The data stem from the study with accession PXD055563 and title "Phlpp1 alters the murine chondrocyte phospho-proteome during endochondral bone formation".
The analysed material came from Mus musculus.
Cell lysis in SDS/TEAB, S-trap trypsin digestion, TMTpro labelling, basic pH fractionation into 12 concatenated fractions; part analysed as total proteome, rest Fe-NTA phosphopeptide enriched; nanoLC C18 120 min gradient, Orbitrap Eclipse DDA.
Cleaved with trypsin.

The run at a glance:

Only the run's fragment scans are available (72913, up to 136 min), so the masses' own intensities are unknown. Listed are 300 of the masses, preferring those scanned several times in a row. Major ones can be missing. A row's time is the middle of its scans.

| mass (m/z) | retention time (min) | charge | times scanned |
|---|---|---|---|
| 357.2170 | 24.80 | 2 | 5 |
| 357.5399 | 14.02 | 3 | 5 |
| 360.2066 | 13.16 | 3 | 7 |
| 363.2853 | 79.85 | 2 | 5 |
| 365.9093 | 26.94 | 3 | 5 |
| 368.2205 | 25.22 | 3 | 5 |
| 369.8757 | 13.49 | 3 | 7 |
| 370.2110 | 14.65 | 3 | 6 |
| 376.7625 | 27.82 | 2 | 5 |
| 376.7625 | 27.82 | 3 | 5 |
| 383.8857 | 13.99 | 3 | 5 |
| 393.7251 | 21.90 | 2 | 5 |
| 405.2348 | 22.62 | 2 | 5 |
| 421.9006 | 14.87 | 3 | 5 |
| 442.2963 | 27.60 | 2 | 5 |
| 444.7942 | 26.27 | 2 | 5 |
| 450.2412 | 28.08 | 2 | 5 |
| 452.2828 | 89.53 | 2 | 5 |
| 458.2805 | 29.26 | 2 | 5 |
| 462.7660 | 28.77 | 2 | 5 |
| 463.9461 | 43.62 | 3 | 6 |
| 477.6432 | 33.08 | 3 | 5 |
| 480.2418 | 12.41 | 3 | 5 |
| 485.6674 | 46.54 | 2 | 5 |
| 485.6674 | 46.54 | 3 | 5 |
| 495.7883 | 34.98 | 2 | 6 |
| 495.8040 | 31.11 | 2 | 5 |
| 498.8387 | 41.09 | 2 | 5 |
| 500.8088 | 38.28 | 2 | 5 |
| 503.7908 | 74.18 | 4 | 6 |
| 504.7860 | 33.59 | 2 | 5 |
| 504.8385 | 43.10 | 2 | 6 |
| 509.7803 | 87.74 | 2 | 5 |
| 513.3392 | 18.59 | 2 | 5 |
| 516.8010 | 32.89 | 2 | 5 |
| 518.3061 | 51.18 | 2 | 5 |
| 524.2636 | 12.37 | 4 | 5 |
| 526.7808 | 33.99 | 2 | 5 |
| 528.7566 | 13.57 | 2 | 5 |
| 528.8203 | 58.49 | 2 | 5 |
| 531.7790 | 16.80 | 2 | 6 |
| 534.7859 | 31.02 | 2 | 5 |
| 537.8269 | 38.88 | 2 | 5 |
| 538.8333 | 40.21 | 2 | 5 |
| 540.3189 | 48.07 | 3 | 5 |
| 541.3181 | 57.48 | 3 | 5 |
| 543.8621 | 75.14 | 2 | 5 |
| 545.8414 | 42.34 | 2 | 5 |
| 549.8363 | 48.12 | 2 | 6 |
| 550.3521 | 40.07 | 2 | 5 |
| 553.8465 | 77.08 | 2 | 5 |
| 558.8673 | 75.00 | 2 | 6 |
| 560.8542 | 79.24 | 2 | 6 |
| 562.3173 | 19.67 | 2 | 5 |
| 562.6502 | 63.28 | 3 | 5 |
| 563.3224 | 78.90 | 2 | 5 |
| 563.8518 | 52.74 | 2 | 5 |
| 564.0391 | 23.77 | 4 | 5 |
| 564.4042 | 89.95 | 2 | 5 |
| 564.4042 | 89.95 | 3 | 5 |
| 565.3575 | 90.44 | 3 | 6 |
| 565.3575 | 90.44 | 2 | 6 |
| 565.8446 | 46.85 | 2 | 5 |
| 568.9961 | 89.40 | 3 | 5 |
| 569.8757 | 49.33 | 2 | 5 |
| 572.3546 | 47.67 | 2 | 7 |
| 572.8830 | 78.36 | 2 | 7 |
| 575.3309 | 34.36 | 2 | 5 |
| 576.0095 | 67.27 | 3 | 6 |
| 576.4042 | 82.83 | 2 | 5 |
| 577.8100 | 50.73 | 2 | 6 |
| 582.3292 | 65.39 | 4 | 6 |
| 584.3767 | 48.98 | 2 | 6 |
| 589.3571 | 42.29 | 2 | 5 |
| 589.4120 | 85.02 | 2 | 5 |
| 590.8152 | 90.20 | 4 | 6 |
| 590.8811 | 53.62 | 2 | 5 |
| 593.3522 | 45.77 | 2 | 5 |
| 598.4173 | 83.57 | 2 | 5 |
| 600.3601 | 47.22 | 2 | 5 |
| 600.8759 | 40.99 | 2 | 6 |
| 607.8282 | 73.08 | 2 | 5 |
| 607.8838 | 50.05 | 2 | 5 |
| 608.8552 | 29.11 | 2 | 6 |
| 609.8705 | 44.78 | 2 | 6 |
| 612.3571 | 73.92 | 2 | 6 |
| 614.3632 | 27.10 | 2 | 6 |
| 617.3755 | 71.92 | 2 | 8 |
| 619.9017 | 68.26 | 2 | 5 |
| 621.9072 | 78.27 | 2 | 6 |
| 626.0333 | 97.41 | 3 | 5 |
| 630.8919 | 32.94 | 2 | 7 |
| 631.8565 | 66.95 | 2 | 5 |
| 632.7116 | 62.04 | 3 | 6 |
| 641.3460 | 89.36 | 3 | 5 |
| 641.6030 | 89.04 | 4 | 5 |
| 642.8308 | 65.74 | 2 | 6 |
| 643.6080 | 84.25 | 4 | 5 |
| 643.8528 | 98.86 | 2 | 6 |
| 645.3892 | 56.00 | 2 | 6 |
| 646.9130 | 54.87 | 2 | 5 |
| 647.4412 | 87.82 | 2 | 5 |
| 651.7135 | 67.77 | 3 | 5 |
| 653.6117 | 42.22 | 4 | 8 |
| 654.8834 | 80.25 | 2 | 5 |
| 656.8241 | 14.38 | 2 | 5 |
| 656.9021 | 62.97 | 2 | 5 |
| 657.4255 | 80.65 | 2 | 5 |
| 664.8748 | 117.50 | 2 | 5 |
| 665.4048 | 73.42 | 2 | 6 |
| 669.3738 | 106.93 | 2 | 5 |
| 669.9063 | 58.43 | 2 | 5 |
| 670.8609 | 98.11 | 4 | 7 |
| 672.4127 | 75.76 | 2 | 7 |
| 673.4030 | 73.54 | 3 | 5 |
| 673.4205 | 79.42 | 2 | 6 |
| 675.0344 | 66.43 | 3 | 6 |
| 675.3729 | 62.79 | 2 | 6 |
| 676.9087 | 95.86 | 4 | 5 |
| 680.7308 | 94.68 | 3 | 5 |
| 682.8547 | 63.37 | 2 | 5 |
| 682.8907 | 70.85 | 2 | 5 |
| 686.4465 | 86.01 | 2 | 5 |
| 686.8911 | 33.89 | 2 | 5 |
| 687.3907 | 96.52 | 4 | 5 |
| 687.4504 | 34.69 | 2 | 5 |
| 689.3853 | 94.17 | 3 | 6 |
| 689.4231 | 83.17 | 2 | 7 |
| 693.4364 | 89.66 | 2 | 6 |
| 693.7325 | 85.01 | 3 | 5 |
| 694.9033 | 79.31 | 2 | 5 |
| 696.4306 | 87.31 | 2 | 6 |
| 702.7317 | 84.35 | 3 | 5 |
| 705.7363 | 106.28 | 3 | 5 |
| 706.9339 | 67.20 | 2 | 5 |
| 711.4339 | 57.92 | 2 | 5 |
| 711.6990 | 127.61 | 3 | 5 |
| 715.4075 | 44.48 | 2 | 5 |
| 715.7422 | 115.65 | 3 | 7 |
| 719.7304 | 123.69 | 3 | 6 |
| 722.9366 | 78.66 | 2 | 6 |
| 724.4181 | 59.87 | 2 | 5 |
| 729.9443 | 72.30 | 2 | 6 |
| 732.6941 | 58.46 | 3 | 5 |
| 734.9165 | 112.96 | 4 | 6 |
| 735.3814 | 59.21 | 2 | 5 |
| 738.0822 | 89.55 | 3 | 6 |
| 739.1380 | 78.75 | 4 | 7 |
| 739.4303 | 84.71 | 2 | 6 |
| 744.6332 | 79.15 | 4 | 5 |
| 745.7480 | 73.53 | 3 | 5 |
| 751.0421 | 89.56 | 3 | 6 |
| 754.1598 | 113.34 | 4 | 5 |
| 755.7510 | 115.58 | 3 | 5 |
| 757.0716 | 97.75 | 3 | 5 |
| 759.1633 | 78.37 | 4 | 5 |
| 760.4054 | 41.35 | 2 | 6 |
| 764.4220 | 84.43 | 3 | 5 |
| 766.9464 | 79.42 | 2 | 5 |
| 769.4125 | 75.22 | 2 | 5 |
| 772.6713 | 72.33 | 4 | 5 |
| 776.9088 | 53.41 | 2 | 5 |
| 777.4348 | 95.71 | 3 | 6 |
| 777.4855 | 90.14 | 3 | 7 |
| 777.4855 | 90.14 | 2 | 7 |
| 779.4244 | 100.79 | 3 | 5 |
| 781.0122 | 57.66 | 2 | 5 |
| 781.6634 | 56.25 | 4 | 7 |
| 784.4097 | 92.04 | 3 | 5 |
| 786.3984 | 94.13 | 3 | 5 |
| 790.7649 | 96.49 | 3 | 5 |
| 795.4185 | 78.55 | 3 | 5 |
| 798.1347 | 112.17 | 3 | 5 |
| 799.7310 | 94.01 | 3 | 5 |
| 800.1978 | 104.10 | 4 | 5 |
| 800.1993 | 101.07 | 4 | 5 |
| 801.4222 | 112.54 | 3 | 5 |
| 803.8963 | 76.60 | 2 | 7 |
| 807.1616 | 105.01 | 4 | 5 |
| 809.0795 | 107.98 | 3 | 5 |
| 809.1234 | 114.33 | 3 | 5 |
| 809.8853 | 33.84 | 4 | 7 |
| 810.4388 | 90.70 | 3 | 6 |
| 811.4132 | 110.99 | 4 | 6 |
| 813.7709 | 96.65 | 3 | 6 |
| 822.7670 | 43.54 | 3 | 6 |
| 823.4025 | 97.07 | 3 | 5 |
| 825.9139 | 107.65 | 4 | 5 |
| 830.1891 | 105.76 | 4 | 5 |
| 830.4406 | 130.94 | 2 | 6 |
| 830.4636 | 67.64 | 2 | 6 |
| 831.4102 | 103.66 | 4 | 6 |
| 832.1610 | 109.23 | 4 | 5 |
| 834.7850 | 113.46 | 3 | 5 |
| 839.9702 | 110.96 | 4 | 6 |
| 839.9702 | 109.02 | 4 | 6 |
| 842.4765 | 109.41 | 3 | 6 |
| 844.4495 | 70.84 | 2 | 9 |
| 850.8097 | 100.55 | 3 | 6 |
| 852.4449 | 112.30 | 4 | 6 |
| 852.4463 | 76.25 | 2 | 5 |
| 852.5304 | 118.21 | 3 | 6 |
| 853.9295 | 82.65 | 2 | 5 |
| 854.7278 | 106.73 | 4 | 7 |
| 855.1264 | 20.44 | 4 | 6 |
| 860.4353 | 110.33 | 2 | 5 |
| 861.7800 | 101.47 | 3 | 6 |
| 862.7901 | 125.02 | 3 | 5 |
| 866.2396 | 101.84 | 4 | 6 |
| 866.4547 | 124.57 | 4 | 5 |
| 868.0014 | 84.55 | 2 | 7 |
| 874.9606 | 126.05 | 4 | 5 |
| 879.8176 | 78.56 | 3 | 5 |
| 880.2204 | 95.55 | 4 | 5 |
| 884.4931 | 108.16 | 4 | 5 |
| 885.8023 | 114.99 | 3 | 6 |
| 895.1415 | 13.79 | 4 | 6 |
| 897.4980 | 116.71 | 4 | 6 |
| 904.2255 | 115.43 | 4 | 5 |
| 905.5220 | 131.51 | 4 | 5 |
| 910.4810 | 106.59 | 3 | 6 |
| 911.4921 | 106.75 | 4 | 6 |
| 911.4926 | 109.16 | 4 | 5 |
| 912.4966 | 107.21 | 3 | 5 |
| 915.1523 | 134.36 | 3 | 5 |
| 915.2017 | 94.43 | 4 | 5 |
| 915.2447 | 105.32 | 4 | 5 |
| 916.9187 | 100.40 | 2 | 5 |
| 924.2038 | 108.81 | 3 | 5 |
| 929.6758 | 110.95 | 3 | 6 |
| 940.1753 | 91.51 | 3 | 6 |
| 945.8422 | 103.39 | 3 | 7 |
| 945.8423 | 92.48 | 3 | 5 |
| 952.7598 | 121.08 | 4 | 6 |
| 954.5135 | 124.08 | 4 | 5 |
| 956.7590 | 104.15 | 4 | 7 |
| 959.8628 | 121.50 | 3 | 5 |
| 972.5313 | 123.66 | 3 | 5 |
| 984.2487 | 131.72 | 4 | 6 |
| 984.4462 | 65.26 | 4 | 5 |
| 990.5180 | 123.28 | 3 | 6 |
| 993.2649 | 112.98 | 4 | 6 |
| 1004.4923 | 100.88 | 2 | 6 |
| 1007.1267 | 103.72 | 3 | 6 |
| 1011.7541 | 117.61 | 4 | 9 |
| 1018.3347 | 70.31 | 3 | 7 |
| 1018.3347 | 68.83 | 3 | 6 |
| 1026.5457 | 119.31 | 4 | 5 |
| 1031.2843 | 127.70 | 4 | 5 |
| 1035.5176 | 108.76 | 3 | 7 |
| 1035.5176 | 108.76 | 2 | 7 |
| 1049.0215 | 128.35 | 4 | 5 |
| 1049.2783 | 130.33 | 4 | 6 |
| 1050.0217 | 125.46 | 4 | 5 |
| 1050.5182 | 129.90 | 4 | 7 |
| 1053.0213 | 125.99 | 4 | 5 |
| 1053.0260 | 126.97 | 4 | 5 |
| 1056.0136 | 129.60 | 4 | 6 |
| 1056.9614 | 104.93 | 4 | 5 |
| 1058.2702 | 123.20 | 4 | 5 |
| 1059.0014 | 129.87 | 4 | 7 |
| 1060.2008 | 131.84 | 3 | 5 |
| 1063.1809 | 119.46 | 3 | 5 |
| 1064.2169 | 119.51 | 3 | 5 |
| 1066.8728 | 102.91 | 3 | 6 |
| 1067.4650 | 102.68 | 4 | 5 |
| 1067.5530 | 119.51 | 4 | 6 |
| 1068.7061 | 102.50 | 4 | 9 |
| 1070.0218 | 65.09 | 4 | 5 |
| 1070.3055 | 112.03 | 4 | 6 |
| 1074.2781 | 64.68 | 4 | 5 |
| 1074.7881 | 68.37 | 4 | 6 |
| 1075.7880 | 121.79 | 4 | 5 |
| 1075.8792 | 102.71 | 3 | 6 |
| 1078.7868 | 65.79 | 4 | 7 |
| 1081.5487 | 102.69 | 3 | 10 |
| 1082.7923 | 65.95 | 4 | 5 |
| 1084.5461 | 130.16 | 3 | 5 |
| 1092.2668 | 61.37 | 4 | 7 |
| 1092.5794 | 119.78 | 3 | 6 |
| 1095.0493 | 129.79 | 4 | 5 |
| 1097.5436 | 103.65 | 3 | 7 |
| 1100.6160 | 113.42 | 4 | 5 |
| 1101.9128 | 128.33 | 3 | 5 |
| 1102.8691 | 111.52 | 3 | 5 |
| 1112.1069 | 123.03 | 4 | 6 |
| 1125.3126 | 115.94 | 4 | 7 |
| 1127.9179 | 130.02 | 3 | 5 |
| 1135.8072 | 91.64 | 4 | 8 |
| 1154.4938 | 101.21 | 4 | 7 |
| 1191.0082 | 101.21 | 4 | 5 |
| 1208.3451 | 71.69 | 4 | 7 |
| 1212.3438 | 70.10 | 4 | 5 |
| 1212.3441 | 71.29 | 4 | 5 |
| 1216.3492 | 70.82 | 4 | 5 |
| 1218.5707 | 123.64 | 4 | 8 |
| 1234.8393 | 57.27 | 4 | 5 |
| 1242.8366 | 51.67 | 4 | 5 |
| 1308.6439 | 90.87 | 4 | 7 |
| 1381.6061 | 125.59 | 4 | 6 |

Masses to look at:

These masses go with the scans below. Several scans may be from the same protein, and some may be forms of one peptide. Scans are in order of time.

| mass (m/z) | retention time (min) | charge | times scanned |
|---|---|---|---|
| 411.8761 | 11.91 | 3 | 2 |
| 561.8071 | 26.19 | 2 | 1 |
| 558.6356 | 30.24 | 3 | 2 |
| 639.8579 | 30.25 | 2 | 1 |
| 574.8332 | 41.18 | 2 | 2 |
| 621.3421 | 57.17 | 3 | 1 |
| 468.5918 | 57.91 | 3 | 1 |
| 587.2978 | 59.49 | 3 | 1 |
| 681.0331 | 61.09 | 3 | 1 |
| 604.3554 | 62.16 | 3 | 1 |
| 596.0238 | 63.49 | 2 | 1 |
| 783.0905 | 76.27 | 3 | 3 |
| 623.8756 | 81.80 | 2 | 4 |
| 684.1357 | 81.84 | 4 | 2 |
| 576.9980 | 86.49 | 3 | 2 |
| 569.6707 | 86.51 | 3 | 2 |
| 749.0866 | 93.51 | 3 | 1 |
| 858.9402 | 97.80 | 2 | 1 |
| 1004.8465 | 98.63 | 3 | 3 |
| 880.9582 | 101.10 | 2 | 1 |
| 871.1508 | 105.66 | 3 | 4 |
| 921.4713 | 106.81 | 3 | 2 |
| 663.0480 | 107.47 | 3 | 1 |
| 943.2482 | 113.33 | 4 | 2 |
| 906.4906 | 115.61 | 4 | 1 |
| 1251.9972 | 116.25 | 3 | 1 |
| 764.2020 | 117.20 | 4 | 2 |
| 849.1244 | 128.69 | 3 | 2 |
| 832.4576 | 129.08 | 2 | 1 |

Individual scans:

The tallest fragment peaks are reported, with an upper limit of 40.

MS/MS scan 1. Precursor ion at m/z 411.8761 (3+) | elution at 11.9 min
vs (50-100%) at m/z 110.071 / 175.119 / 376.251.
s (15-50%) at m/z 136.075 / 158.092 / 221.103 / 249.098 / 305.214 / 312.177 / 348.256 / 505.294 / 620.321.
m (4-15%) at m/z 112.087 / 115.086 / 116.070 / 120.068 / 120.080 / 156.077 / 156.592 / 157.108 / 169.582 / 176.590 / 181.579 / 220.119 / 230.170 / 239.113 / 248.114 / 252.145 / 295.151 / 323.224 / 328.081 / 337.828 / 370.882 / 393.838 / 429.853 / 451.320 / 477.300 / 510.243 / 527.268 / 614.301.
Fragment ions:
mz,ion
175.119,y1 +R
312.177,y2 +H
156.592,y2²⁺
527.268,y4 +NT
614.301,y5 +S
376.251,b1 +[TMTpro]-A
505.294,b2 +E
620.321,b3 +D
157.108,y1-H2O
158.092,y1-NH3
295.151,y2-NH3
510.243,y4-NH3
348.256,a1
477.300,a2
221.103,internal-TH-H2O
239.113,internal-TH
110.071,imm(H)
112.087,imm(R-NH3)
305.214,cleaved tag
Top hit: [TMTpro]-AEDSNTHR (prob. 99%)
From: Aspartate--tRNA ligase, cytoplasmic (Dars1, Q922B2)

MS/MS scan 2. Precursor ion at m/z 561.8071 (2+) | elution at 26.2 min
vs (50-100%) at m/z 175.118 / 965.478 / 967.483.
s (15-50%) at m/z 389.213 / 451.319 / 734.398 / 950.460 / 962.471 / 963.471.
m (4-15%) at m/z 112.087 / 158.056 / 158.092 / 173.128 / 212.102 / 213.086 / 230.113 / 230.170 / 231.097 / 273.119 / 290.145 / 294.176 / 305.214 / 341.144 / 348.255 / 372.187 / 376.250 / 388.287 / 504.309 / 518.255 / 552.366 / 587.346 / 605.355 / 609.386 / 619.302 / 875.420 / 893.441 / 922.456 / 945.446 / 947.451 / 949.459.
Fragment ions:
mz,ion
175.118,y1 +R
290.145,y2 +D
389.213,y3 +V
518.255,y4 +E
619.302,y5 +T
376.250,b1 +[TMTpro]-A
504.309,b2 +Q
605.355,b3 +T
734.398,b4 +E
158.092,y1-NH3
273.119,y2-NH3
372.187,y3-NH3
587.346,b3-H2O
348.255,a1
112.087,imm(R-NH3)
305.214,cleaved tag
Top hit: [TMTpro]-AQTEVDR (prob. 99%)
From: ELKS/Rab6-interacting/CAST family member 1 (Erc1, Q99MI1)

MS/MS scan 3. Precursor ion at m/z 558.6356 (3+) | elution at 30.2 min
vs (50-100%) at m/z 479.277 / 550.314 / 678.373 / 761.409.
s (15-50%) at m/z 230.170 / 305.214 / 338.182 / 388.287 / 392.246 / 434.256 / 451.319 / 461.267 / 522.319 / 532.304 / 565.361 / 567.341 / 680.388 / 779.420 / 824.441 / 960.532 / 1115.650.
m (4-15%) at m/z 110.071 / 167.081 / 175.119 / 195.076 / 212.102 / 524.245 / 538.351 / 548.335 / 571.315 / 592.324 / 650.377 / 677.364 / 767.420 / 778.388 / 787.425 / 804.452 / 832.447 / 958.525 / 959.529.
Fragment ions:
mz,ion
451.319,y1 +K[TMTpro]
565.361,y2 +N
680.388,y3 +D
767.420,y4 +S
824.441,y5 +G
392.246,b1 +[TMTpro]-S
479.277,b2 +S
550.314,b3 +A
678.373,b4 +Q
779.420,b5 +T
548.335,y2-NH3
461.267,b2-H2O
532.304,b3-H2O
761.409,b5-H2O
832.447,b6-H2O
522.319,a3
650.377,a4
305.214,cleaved tag
Top hit: [TMTpro]-SSAQTAGSDNK[TMTpro] (prob. 99%)
From: Thymidine kinase, cytosolic (Tk1, P04184)

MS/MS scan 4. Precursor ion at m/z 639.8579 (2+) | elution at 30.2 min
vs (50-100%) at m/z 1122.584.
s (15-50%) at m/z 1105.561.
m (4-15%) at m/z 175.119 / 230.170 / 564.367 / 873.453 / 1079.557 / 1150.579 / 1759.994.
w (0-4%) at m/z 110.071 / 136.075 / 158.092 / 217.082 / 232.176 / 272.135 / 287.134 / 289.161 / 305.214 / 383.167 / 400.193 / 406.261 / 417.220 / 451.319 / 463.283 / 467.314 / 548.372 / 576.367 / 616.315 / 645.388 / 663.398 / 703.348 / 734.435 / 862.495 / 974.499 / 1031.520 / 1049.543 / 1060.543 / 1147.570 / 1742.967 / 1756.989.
Fragment ions:
mz,ion
175.119,y1 +R
289.161,y2 +N
417.220,y3 +Q
616.315,y5 +AQ
703.348,y6 +S
873.453,y8 +GI
406.261,b1 +[TMTpro]-T
463.283,b2 +G
576.367,b3 +I
663.398,b4 +S
734.435,b5 +A
862.495,b6 +Q
158.092,y1-NH3
272.135,y2-NH3
400.193,y3-NH3
645.388,b4-H2O
548.372,a3
305.214,cleaved tag
Top hit: [TMTpro]-TGISAQQNR (prob. 99%)
From: Clathrin heavy chain 1 (Cltc, Q68FD5)

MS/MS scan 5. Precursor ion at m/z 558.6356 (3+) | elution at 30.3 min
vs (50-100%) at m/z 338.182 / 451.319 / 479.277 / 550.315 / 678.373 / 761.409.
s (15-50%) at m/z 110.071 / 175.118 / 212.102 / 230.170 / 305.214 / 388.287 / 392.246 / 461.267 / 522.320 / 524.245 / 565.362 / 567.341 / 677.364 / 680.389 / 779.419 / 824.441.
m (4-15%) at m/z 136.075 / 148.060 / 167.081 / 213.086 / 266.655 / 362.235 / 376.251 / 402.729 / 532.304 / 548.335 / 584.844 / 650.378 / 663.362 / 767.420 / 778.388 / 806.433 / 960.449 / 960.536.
Same precursor as scan 3 and at about the same time. Shared peaks include scan 3's b3, b4, b5, y1, y2, y3, y4 and y5.
Fragment ions:
mz,ion
451.319,y1 +K[TMTpro]
565.362,y2 +N
680.389,y3 +D
767.420,y4 +S
824.441,y5 +G
392.246,b1 +[TMTpro]-S
479.277,b2 +S
550.315,b3 +A
678.373,b4 +Q
779.419,b5 +T
548.335,y2-NH3
663.362,y3-NH3
806.433,y5-H2O
461.267,b2-H2O
532.304,b3-H2O
761.409,b5-H2O
522.320,a3
650.378,a4
305.214,cleaved tag
Top hit: [TMTpro]-SSAQTAGSDNK[TMTpro] (prob. 99%)
From: Thymidine kinase, cytosolic (Tk1, P04184)

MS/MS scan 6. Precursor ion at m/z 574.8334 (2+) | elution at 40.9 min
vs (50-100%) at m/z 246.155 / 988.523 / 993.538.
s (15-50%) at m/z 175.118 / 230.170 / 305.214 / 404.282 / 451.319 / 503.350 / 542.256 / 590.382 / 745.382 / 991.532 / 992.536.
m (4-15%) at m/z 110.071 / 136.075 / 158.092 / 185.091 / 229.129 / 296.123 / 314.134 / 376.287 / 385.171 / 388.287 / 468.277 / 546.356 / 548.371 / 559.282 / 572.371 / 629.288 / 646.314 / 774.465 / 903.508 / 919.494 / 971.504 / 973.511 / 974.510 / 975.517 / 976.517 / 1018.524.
Fragment ions:
mz,ion
175.118,y1 +R
246.155,y2 +A
559.282,y5 +PSE
646.314,y6 +S
745.382,y7 +V
404.282,b1 +[TMTpro]-V
503.350,b2 +V
590.382,b3 +S
774.465,b5 +PS
903.508,b6 +E
158.092,y1-NH3
229.129,y2-NH3
542.256,y5-NH3
629.288,y6-NH3
572.371,b3-H2O
376.287,a1
296.123,internal-PSE-H2O
314.134,internal-PSE
385.171,internal-PSEA
305.214,cleaved tag
Top hit: [TMTpro]-VVSPSEAR (prob. 99%)
From: Mitofusin-1 (Mfn1, Q811U4)

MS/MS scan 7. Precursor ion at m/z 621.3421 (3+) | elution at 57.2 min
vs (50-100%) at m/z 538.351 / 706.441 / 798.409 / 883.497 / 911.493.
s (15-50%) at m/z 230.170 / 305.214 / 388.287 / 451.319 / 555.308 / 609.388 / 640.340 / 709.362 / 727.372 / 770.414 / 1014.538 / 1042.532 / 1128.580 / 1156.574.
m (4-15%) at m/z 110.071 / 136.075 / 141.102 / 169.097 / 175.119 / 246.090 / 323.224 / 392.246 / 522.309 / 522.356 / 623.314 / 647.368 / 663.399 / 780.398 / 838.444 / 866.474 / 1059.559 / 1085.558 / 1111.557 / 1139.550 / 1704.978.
Fragment ions:
mz,ion
451.319,y1 +K[TMTpro]
538.351,y2 +S
609.388,y3 +A
706.441,y4 +P
640.340,b6
727.372,b7 +S
798.409,b8 +A
911.493,b9 +I
1042.532,b10 +M
1156.574,b11 +N
175.119,b3-H2O²⁺
623.314,b6-NH3
709.362,b7-H2O
780.398,b8-H2O
1139.550,b11-NH3
770.414,a8
883.497,a9
1014.538,a10
1128.580,a11
141.102,internal-PA-CO
169.097,internal-PA
246.090,internal-MN
305.214,cleaved tag
Top hit: RPISADSAIMNPASK[TMTpro] (prob. 99%)
From: Clathrin heavy chain 1 (Cltc, Q68FD5)

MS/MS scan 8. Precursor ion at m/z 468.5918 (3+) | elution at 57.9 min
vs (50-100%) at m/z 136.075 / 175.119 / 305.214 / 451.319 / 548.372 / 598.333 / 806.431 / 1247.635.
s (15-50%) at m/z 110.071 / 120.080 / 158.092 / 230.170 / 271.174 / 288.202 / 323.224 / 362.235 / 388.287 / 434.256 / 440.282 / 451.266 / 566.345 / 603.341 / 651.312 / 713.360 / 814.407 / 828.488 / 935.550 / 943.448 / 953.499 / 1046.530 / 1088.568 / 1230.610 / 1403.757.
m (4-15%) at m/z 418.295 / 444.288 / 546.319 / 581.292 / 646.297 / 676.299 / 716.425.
Fragment ions:
mz,ion
175.119,y1 +R
288.202,y2 +L
451.266,y3 +Y
598.333,y4 +F
713.360,y5 +D
814.407,y6 +T
943.448,y7 +E
806.431,b4
953.499,b5 +F
158.092,y1-NH3
271.174,y2-NH3
1403.757,p
120.080,imm(F)
136.075,imm(Y)
305.214,cleaved tag
Top hit: [TMTpro]-RETDFYLR (prob. 99%)
From: Activator of basal transcription 1 (Abt1, Q9QYL7)

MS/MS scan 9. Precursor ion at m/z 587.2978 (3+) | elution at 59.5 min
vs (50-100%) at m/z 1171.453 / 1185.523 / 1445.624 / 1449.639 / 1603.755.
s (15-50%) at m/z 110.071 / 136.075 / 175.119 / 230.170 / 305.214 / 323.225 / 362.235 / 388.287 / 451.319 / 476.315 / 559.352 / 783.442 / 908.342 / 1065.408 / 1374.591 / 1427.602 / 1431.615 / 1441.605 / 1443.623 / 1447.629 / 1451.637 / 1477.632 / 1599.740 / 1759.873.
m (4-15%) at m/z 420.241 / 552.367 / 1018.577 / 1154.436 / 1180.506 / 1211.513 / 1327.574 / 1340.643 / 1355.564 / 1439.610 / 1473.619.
Fragment ions: none made
Top hit: unassigned

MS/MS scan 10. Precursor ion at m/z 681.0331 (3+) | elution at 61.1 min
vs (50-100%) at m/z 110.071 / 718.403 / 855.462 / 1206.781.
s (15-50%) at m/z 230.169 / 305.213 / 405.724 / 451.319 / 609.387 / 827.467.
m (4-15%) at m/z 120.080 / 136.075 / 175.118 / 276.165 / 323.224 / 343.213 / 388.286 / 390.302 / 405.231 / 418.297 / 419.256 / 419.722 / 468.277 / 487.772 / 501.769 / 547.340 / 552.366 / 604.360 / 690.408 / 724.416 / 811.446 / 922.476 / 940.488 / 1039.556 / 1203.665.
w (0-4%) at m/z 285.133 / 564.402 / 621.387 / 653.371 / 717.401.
Fragment ions:
mz,ion
451.319,y1 +K[TMTpro]
552.366,y2 +T
609.387,y3 +G
724.416,y4 +D
811.446,y5 +S
940.488,y6 +E
1039.556,y7 +V
418.297,b1 +[TMTpro]-L
547.340,b2 +E
604.360,b3 +G
718.403,b4 +N
855.462,b5 +H
501.769,b6²⁺ +F
922.476,y6-H2O
419.722,b5-NH3²⁺
390.302,a1
690.408,a4
827.467,a5
285.133,internal-HF
110.071,imm(H)
120.080,imm(F)
305.213,cleaved tag
Top hit: [TMTpro]-LEGNHFVESDGTK[TMTpro] (prob. 99%)
From: Leucine-rich repeat-containing G-protein coupled receptor 6 (Lgr6, Q3UVD5)

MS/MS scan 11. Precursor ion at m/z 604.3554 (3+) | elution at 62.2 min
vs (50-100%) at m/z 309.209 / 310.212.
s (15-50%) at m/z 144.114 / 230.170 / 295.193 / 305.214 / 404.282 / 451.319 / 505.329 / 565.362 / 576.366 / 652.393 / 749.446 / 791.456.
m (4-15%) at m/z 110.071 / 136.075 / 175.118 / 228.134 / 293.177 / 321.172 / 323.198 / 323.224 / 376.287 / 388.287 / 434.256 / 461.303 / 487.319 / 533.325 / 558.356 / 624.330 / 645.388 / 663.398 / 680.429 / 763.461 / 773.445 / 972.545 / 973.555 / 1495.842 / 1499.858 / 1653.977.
Fragment ions:
mz,ion
451.319,y1 +K[TMTpro]
565.362,y2 +N
652.393,y3 +S
749.446,y4 +P
404.282,b1 +[TMTpro]-V
505.329,b2 +T
576.366,b3 +A
663.398,b4 +S
791.456,b5 +Q
487.319,b2-H2O
558.356,b3-H2O
645.388,b4-H2O
773.445,b5-H2O
973.555,b7-H2O
376.287,a1
763.461,a5
305.214,cleaved tag
Top hit: [TMTpro]-VTASQLSAPSNK[TMTpro] (prob. 99%)
From: Serine/threonine-protein kinase MRCK alpha (Cdc42bpa, Q3UU96)

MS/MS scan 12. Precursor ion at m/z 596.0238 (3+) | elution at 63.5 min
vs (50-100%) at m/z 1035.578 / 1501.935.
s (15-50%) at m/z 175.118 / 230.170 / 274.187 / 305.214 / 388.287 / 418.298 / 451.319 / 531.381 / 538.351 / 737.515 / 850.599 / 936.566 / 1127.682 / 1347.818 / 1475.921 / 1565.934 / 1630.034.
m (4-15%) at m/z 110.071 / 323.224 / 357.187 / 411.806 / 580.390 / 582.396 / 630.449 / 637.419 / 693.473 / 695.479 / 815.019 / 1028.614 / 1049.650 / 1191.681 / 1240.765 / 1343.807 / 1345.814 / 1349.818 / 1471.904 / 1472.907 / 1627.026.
Fragment ions:
mz,ion
175.118,y1 +R
418.298,b1 +[TMTpro]-L
531.381,b2 +I
630.449,b3 +V
1191.681,y8-CH4SO
305.214,cleaved tag
Top hit: [TMTpro]-LIVAM[Oxidation]M[Oxidation]K[TMTpro]PSR (prob. 90%)
From: Annexin A5 (Anxa5, P48036)

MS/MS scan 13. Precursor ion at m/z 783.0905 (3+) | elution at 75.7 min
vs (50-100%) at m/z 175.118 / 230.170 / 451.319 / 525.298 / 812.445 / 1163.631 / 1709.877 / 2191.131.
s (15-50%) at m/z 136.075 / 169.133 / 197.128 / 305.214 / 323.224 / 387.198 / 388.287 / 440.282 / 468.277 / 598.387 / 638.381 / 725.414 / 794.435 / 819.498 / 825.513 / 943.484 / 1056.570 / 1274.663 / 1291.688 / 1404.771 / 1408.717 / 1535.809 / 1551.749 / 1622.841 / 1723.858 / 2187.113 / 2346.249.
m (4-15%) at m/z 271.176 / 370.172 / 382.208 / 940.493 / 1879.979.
Fragment ions:
mz,ion
175.118,y1 +R
387.198,y3 +PD
819.498,y4 +K[TMTpro]
1163.631,y7 +SQE
1291.688,y8 +Q
1404.771,y9 +I
1535.809,y10 +M
1622.841,y11 +S
1709.877,y12 +S
1879.979,y14 +GI
940.493,y14²⁺
468.277,b1 +[TMTpro]-Y
525.298,b2 +G
638.381,b3 +I
725.414,b4 +S
812.445,b5 +S
943.484,b6 +M
1056.570,b7 +I
370.172,y3-NH3
1274.663,y8-NH3
794.435,b5-H2O
440.282,a1
136.075,imm(Y)
305.214,cleaved tag
Top hit: [TMTpro]-YGISSMIQSQEK[TMTpro]PDR (prob. 99%)
From: Aspartate--tRNA ligase, cytoplasmic (Dars1, Q922B2)

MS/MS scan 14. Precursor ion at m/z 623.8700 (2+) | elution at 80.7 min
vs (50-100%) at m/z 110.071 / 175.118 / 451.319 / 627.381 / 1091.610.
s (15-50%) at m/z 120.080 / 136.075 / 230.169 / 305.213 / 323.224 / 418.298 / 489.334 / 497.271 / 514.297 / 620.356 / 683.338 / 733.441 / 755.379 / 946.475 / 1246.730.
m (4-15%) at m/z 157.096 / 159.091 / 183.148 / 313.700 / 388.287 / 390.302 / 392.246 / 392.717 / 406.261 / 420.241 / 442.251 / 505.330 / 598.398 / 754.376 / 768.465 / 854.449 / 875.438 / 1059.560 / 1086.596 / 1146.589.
Fragment ions:
mz,ion
175.118,y1 +R
514.297,y4 +PLE
627.381,y5 +I
392.246,b1 +[TMTpro]-S
505.330,b2 +I
620.356,b3 +D
733.441,b4 +I
497.271,y4-NH3
1246.730,p
305.213,cleaved tag
Top hit: [TMTpro]-SIDIPLER (prob. 98%)
From: RNA N(6)-adenosine-methyltransferase METTL16 (Mettl16, Q9CQG2) (or a close relative)

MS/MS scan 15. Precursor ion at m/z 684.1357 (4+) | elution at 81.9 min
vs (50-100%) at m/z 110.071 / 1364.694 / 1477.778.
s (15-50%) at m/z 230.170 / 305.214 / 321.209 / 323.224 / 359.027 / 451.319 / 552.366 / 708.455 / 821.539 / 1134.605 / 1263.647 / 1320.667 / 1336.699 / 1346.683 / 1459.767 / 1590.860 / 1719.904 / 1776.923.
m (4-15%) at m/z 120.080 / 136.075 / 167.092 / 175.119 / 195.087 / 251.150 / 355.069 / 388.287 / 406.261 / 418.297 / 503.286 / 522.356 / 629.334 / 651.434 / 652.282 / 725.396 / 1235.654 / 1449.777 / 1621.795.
Fragment ions: none made
Top hit: not identified

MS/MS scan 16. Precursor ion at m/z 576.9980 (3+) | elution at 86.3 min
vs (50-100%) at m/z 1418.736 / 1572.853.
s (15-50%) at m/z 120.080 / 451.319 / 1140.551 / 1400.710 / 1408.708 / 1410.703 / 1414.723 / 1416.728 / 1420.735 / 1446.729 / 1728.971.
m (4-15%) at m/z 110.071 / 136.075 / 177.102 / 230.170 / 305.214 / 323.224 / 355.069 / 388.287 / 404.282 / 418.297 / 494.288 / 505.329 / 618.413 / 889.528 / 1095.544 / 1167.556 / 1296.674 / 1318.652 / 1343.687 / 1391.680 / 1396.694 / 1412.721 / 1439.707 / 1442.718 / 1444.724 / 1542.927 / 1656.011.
Fragment ions: none made
Top hit: unassigned

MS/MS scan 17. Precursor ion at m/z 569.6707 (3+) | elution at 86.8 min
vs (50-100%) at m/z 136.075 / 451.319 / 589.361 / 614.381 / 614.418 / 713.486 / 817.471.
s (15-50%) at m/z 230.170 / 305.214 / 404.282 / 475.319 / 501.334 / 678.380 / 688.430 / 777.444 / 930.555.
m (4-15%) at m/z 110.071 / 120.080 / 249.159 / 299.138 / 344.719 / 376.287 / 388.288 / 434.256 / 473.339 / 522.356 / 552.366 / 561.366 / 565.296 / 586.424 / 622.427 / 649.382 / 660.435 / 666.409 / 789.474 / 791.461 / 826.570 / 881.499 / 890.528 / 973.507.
Fragment ions:
mz,ion
451.319,y1 +K[TMTpro]
614.381,y2 +Y
777.444,y3 +Y
890.528,y4 +L
404.282,b1 +[TMTpro]-V
475.319,b2 +A
589.361,b3 +N
688.430,b4 +V
817.471,b5 +E
930.555,b6 +L
376.287,a1
561.366,a3
660.435,a4
789.474,a5
136.075,imm(Y)
305.214,cleaved tag
Top hit: [TMTpro]-VANVELYYK[TMTpro] (prob. 99%)
From: Clathrin heavy chain 1 (Cltc, Q68FD5)

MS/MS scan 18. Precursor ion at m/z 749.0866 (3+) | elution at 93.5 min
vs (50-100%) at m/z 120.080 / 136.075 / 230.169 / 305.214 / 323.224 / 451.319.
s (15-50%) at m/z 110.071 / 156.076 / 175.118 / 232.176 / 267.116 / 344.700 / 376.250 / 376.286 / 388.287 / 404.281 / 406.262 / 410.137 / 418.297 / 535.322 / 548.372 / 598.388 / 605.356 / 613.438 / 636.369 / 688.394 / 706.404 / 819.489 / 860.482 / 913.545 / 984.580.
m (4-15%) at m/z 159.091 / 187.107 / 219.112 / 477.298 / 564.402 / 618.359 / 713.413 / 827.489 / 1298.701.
Fragment ions:
mz,ion
175.118,y1 +R
613.438,y5
913.545,y8 +AND
984.580,y9 +A
1298.701,y12 +ANE
376.250,b1 +[TMTpro]-A
477.298,b2 +T
605.356,b3 +Q
706.404,b4 +T
819.489,b5 +L
688.394,b4-H2O
305.214,cleaved tag
Top hit: [TMTpro]-ATQTLQANEAANDVLILR (prob. 99%)
From: Mitotic deacetylase associated SANT domain protein (Mideas, E9Q2I4)

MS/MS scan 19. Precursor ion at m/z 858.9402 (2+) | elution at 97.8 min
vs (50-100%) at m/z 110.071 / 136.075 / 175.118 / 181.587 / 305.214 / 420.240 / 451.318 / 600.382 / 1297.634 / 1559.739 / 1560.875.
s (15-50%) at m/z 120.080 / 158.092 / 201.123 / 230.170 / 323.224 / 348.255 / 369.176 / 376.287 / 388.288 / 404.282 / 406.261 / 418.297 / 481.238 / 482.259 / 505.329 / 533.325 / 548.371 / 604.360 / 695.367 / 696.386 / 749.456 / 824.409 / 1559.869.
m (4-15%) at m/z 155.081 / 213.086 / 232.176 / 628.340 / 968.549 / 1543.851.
Fragment ions:
mz,ion
175.118,y1 +R
1297.634,y10
420.240,b1 +[TMTpro]-D
533.325,b2 +L
158.092,y1-NH3
505.329,a2
136.075,imm(Y)
305.214,cleaved tag
Top hit: [TMTpro]-DLMNQLC[Carbamidomethyl]TYVR (prob. 50%)
From: RNA N(6)-adenosine-methyltransferase METTL16 (Mettl16, Q9CQG2), if the peptide is right

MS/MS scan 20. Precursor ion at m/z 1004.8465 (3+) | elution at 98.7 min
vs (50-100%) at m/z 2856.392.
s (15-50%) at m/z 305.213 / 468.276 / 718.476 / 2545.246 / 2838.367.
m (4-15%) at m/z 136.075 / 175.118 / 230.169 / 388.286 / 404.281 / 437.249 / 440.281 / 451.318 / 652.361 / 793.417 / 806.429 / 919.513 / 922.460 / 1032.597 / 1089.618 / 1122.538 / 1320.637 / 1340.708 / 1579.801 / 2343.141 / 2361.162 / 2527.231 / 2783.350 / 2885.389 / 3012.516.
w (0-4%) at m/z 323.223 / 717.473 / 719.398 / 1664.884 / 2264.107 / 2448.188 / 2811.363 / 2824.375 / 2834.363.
Fragment ions: none made
Top hit: no peptide assigned

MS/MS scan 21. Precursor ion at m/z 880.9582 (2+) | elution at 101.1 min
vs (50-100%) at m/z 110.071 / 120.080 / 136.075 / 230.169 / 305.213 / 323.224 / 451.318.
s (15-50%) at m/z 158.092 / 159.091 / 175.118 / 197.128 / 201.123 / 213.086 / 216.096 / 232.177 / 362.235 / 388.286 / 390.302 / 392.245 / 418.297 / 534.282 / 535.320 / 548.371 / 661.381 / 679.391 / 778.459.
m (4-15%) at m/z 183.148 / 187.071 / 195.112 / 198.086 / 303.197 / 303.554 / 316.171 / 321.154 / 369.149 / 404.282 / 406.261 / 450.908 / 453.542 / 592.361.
Fragment ions: none made
Top hit: no peptide assigned

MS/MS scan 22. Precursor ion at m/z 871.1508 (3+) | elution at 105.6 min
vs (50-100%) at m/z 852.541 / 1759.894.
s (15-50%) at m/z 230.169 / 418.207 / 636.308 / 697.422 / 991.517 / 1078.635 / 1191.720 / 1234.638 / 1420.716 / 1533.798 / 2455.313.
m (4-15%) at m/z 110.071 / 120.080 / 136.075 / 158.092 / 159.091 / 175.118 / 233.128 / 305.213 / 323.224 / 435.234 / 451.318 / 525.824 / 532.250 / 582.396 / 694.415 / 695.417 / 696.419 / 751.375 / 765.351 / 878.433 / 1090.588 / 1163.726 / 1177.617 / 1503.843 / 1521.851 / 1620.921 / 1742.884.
Fragment ions:
mz,ion
175.118,y1 +R
435.234,y3 +PY
636.308,y5 +SN
765.351,y6 +E
878.433,y7 +L
991.517,y8 +L
1090.588,y9 +V
1177.617,y10 +S
1234.638,y11 +G
1420.716,y12 +W
1533.798,y13 +L
1759.894,y15 +PE
852.541,b2 +[TMTpro]-K[TMTpro]D
1078.635,b4 +PE
1191.720,b5 +L
1521.851,b8 +WGS
1620.921,b9 +V
158.092,y1-NH3
418.207,y3-NH3
532.250,y4-NH3
1742.884,y15-NH3
1503.843,b8-H2O
1163.726,a5
136.075,imm(Y)
159.091,imm(W)
305.213,cleaved tag
Top hit: [TMTpro]-K[TMTpro]DPELWGSVLLESNPYR (prob. 99%)
From: Clathrin heavy chain 1 (Cltc, Q68FD5)

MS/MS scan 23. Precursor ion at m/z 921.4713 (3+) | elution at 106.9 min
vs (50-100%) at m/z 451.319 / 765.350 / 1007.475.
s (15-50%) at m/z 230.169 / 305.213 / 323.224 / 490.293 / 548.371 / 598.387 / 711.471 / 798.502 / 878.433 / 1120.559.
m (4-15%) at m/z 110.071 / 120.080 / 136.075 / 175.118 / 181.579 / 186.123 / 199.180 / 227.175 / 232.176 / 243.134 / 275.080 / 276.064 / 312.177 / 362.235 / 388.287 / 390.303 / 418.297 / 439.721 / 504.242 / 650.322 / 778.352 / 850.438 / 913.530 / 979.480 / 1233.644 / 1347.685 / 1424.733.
Fragment ions:
mz,ion
451.319,y1 +K[TMTpro]
598.387,y2 +F
711.471,y3 +L
798.502,y4 +S
913.530,y5 +N[Deamidated]
362.235,b1 +[TMTpro]-G
490.293,b2 +Q
650.322,b3 +C[Carbamidomethyl]
765.350,b4 +D
878.433,b5 +L
1007.475,b6 +E
1120.559,b7 +L
1233.644,b8 +I
1347.685,b9 +N
850.438,a5
979.480,a6
199.180,internal-LI-CO
227.175,internal-LI
243.134,internal-LE
275.080,internal-C[Carbamidomethyl]N
276.064,internal-C[Carbamidomethyl]D
120.080,imm(F)
305.213,cleaved tag
Top hit: [TMTpro]-GQC[Carbamidomethyl]DLELINVC[Carbamidomethyl]NEN[Deamidated]SLFK[TMTpro] (prob. 98%)
From: Clathrin heavy chain 1 (Cltc, Q68FD5)

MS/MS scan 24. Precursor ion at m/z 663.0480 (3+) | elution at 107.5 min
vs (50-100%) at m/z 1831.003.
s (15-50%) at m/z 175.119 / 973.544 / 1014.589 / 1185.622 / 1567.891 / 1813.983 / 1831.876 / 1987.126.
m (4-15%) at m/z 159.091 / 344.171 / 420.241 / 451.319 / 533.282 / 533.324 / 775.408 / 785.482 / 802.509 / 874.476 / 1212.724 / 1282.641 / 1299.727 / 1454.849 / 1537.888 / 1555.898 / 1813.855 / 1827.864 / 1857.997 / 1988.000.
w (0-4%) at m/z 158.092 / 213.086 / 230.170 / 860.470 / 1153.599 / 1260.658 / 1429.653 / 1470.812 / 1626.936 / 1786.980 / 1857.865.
Fragment ions:
mz,ion
175.119,y1 +R
533.282,y4 +TAW
775.408,y6 +LE
874.476,y7 +V
973.544,y8 +V
1185.622,y10 +PD
1567.891,y13 +LLR
420.241,b1 +[TMTpro]-D
533.324,b2 +L
802.509,b4 +LR
1014.589,b6 +PD
1212.724,b8 +VV
1454.849,b10 +LE
1555.898,b11 +T
1626.936,b12 +A
158.092,y1-NH3
344.171,y2-NH3
785.482,b4-NH3
1537.888,b11-H2O
1987.126,p
213.086,internal-PD
159.091,imm(W)
Top hit: [TMTpro]-DLLRPDVVLETAWR (prob. 99%)
From: Clathrin heavy chain 1 (Cltc, Q68FD5)

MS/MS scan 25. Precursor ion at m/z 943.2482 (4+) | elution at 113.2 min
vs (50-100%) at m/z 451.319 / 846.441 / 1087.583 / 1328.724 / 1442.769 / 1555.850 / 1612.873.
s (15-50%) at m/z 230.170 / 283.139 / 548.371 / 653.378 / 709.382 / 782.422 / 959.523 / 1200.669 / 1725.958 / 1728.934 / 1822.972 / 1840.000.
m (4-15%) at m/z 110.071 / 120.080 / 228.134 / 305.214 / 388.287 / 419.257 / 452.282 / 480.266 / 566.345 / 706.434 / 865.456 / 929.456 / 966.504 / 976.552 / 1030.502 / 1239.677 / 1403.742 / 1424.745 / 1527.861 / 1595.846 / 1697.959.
Fragment ions:
mz,ion
451.319,y1 +K[TMTpro]
566.345,y2 +D
653.378,y3 +S
782.422,y4 +E
929.456,y5 +M[Oxidation]
1030.502,y6 +T
452.282,b1 +[TMTpro]-F
709.382,b3 +QE
846.441,b4 +H
959.523,b5 +L
480.266,b5²⁺
1087.583,b6 +Q
1200.669,b7 +L
1328.724,b8 +Q
1442.769,b9 +N
1555.850,b10 +L
1612.873,b11 +G
1725.958,b12 +I
1840.000,b13 +N
865.456,y5-CH4SO
966.504,y6-CH4SO
1424.745,b9-H2O
1822.972,b13-NH3
1527.861,a10
1697.959,a12
228.134,internal-NL
283.139,internal-NPA
110.071,imm(H)
120.080,imm(F)
305.214,cleaved tag
Top hit: [TMTpro]-FQEHLQLQNLGINPANIGFSTLTM[Oxidation]ESDK[TMTpro] (prob. 99%)
From: Clathrin heavy chain 1 (Cltc, Q68FD5)

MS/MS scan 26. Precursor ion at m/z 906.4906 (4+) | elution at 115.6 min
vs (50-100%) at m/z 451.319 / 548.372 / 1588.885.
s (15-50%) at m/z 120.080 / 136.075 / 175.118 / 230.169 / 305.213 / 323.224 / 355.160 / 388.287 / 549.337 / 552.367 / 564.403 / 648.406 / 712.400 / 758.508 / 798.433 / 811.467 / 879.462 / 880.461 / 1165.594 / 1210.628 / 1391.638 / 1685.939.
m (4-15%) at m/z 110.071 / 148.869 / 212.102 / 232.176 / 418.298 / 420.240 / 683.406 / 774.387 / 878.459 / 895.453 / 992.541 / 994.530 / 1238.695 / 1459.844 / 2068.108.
Fragment ions:
mz,ion
451.319,y1 +K[TMTpro]
552.367,y2 +T
683.406,y3 +M
798.433,y4 +D
1210.628,y8
420.240,b1 +[TMTpro]-D
1459.844,b7
1588.885,b8 +E
1685.939,b9 +P
2068.108,b13
120.080,imm(F)
136.075,imm(Y)
305.213,cleaved tag
Top hit: [TMTpro]-DIMSIYK[TMTpro]EPPPGMFVVPDTVDMTK[TMTpro] (prob. 90%)
From: Ubiquitin-conjugating enzyme E2 Z (Ube2z, Q3UE37)

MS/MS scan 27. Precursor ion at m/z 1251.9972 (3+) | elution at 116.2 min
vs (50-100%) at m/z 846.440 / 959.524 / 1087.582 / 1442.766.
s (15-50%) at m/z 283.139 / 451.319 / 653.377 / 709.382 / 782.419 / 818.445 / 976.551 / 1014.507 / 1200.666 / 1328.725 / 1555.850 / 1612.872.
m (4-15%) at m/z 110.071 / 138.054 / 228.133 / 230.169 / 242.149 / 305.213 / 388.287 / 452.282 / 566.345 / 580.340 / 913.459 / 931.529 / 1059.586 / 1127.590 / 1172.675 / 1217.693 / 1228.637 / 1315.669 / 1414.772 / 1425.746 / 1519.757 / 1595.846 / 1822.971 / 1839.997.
Against scan 25, the neutral mass is about 15.99 Da lighter. Shared peaks include scan 25's b9, b10, b11, b13, y1, y2, y3 and y4. Shifted by that mass: scan 25's y5 to 913.459, y6 to 1014.507.
Fragment ions:
mz,ion
451.319,y1 +K[TMTpro]
566.345,y2 +D
653.377,y3 +S
782.419,y4 +E
913.459,y5 +M
1014.507,y6 +T
1127.590,y7 +L
1228.637,y8 +T
1315.669,y9 +S
1519.757,y11 +GF
452.282,b1 +[TMTpro]-F
580.340,b2 +Q
709.382,b3 +E
846.440,b4 +H
959.524,b5 +L
1087.582,b6 +Q
1200.666,b7 +L
1328.725,b8 +Q
1442.766,b9 +N
1555.850,b10 +L
1612.872,b11 +G
1839.997,b13 +IN
1425.746,b9-NH3
1595.846,b11-NH3
1822.971,b13-NH3
818.445,a4
931.529,a5
1059.586,a6
1172.675,a7
1414.772,a9
228.133,internal-NL
242.149,internal-LQ
283.139,internal-NPA
110.071,imm(H)
305.213,cleaved tag
Top hit: [TMTpro]-FQEHLQLQNLGINPANIGFSTLTMESDK[TMTpro] (prob. 99%)
From: Clathrin heavy chain 1 (Cltc, Q68FD5)

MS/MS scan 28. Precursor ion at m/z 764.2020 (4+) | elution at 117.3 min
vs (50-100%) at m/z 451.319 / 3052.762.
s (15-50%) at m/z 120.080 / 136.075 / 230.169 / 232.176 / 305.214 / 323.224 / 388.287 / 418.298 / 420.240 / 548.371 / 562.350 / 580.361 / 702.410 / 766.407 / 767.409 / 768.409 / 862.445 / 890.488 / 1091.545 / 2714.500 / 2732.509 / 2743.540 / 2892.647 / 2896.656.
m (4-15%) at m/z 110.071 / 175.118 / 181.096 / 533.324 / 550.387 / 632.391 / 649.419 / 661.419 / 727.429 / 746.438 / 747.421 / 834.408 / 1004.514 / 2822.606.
Fragment ions:
mz,ion
451.319,y1 +K[TMTpro]
580.361,y2 +E
727.429,y3 +F
420.240,b1 +[TMTpro]-D
533.324,b2 +L
632.391,b3 +V
747.421,b4 +D
862.445,b5 +D
562.350,y2-H2O
120.080,imm(F)
305.214,cleaved tag
Top hit: [TMTpro]-DLVDDLK[TMTpro]SELTGK[TMTpro]FEK[TMTpro] (prob. 99%)
From: Annexin A5 (Anxa5, P48036)
Apparently also in the isolation window: [TMTpro]-GLSVNDFYSGLESSGWLR [z=3] - y1 175.118, b4 661.419, y7 834.408, b6 890.488, y9 1004.514, y10 1091.545

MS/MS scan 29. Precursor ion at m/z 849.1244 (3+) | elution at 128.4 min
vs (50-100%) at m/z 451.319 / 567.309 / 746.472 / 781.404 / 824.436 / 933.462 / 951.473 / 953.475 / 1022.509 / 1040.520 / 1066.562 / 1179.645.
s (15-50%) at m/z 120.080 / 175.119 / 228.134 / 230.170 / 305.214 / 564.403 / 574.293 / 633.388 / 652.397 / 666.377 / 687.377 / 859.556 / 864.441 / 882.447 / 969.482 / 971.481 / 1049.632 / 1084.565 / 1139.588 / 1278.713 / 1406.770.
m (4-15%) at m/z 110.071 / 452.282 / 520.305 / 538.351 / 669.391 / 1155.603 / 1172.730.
Fragment ions:
mz,ion
175.119,y1 +R
574.293,y5
687.377,y6 +I
824.436,y7 +H
953.475,y8 +E
1066.562,y9 +I
1179.645,y10 +L
1278.713,y11 +V
1406.770,y12 +Q
452.282,b1 +[TMTpro]-F
567.309,b2 +D
666.377,b3 +V
781.404,b4 +N[Deamidated]
882.447,b5 +T
969.482,b6 +S
1040.520,b7 +A
1139.588,b8 +V
864.441,b5-H2O
951.473,b6-H2O
1022.509,b7-H2O
228.134,internal-VQ
110.071,imm(H)
120.080,imm(F)
305.214,cleaved tag
Top hit: [TMTpro]-FDVN[Deamidated]TSAVQVLIEHIGNLDR (prob. 99%)
From: Clathrin heavy chain 1 (Cltc, Q68FD5)

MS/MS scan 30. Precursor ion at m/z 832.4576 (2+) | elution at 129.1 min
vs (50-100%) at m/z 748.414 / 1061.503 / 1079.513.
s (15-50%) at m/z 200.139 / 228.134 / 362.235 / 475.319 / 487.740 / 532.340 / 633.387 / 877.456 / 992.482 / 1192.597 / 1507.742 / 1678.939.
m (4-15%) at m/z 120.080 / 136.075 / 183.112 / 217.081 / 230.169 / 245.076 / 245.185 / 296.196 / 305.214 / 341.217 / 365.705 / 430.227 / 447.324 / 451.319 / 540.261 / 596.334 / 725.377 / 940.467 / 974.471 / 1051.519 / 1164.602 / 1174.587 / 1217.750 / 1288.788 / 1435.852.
Fragment ions:
mz,ion
245.185,y2 +LL
362.235,b1 +[TMTpro]-G
475.319,b2 +L
532.340,b3 +G
633.387,b4 +T
748.414,b5 +D
877.456,b6 +E
992.482,b7 +D
1079.513,b8 +S
1192.597,b9 +I
341.217,y3-H2O
974.471,b7-H2O
1061.503,b8-H2O
1174.587,b9-H2O
447.324,a2
1051.519,a8
1164.602,a9
200.139,internal-LN-CO
217.081,internal-TD
228.134,internal-LN
245.076,internal-DE
305.214,cleaved tag
Top hit: [TMTpro]-GLGTDEDSILNLL (prob. 99%)
From: Annexin A5 (Anxa5, P48036)

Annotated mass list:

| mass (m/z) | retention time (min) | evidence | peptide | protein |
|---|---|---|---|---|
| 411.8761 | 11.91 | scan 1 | [TMTpro]-AEDSNTHR | Dars1 |
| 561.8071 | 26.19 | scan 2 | [TMTpro]-AQTEVDR | Erc1 |
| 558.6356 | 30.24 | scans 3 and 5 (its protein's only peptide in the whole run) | [TMTpro]-SSAQTAGSDNK[TMTpro] | Tk1 (rests on one peptide) |
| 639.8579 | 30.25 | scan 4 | [TMTpro]-TGISAQQNR | Cltc |
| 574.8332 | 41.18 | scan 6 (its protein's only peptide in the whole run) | [TMTpro]-VVSPSEAR | Mfn1 (rests on one peptide) |
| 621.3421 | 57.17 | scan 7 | RPISADSAIMNPASK[TMTpro] | Cltc |
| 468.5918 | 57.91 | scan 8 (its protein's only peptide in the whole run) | [TMTpro]-RETDFYLR | Abt1 (rests on one peptide) |
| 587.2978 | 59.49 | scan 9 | not assigned | - |
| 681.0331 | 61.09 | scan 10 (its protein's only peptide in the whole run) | [TMTpro]-LEGNHFVESDGTK[TMTpro] | Lgr6 (rests on one peptide) |
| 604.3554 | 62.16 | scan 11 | [TMTpro]-VTASQLSAPSNK[TMTpro] | Cdc42bpa |
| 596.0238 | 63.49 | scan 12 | [TMTpro]-LIVAM[Oxidation]M[Oxidation]K[TMTpro]PSR | Anxa5 |
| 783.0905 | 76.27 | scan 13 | [TMTpro]-YGISSMIQSQEK[TMTpro]PDR | Dars1 |
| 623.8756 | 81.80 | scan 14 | [TMTpro]-SIDIPLER | Mettl16 (or a close relative) |
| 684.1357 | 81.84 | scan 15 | not assigned | - |
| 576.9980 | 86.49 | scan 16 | not assigned | - |
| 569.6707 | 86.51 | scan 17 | [TMTpro]-VANVELYYK[TMTpro] | Cltc |
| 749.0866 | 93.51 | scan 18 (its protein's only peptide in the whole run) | [TMTpro]-ATQTLQANEAANDVLILR | Mideas (rests on one peptide) |
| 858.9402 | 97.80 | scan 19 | [TMTpro]-DLMNQLC[Carbamidomethyl]TYVR (uncertain) | Mettl16, if the peptide is right |
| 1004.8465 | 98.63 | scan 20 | not assigned | - |
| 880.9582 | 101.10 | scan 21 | not assigned | - |
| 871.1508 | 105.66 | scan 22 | [TMTpro]-K[TMTpro]DPELWGSVLLESNPYR | Cltc |
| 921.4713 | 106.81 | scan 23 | [TMTpro]-GQC[Carbamidomethyl]DLELINVC[Carbamidomethyl]NEN[Deamidated]SLFK[TMTpro] | Cltc |
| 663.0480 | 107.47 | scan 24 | [TMTpro]-DLLRPDVVLETAWR | Cltc |
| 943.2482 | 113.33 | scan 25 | [TMTpro]-FQEHLQLQNLGINPANIGFSTLTM[Oxidation]ESDK[TMTpro] | Cltc |
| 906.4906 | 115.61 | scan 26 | [TMTpro]-DIMSIYK[TMTpro]EPPPGMFVVPDTVDMTK[TMTpro] | Ube2z |
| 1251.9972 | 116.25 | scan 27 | [TMTpro]-FQEHLQLQNLGINPANIGFSTLTMESDK[TMTpro] | Cltc |
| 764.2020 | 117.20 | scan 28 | [TMTpro]-DLVDDLK[TMTpro]SELTGK[TMTpro]FEK[TMTpro] | Anxa5 |
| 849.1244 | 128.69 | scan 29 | [TMTpro]-FDVN[Deamidated]TSAVQVLIEHIGNLDR | Cltc |
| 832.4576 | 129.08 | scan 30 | [TMTpro]-GLGTDEDSILNLL | Anxa5 |

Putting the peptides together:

- Scans 1 and 13: 2 peptides of Aspartate--tRNA ligase, cytoplasmic (Dars1, Q922B2). These scans cover residues 29-43 and 274-281 of its 501 residues.
- Scans 4, 7, 17, 22, 23, 24, 25, 27 and 29: 8 peptides of Clathrin heavy chain 1 (Cltc, Q68FD5). These scans cover residues 9-36, 64-78, 168-176, 924-941, 951-967, 1075-1094, 1398-1406 and 1575-1588 of its 1675 residues.
- Scans 12, 28 and 30: 3 peptides of Annexin A5 (Anxa5, P48036). These scans cover residues 28-40 and 62-87 of its 319 residues.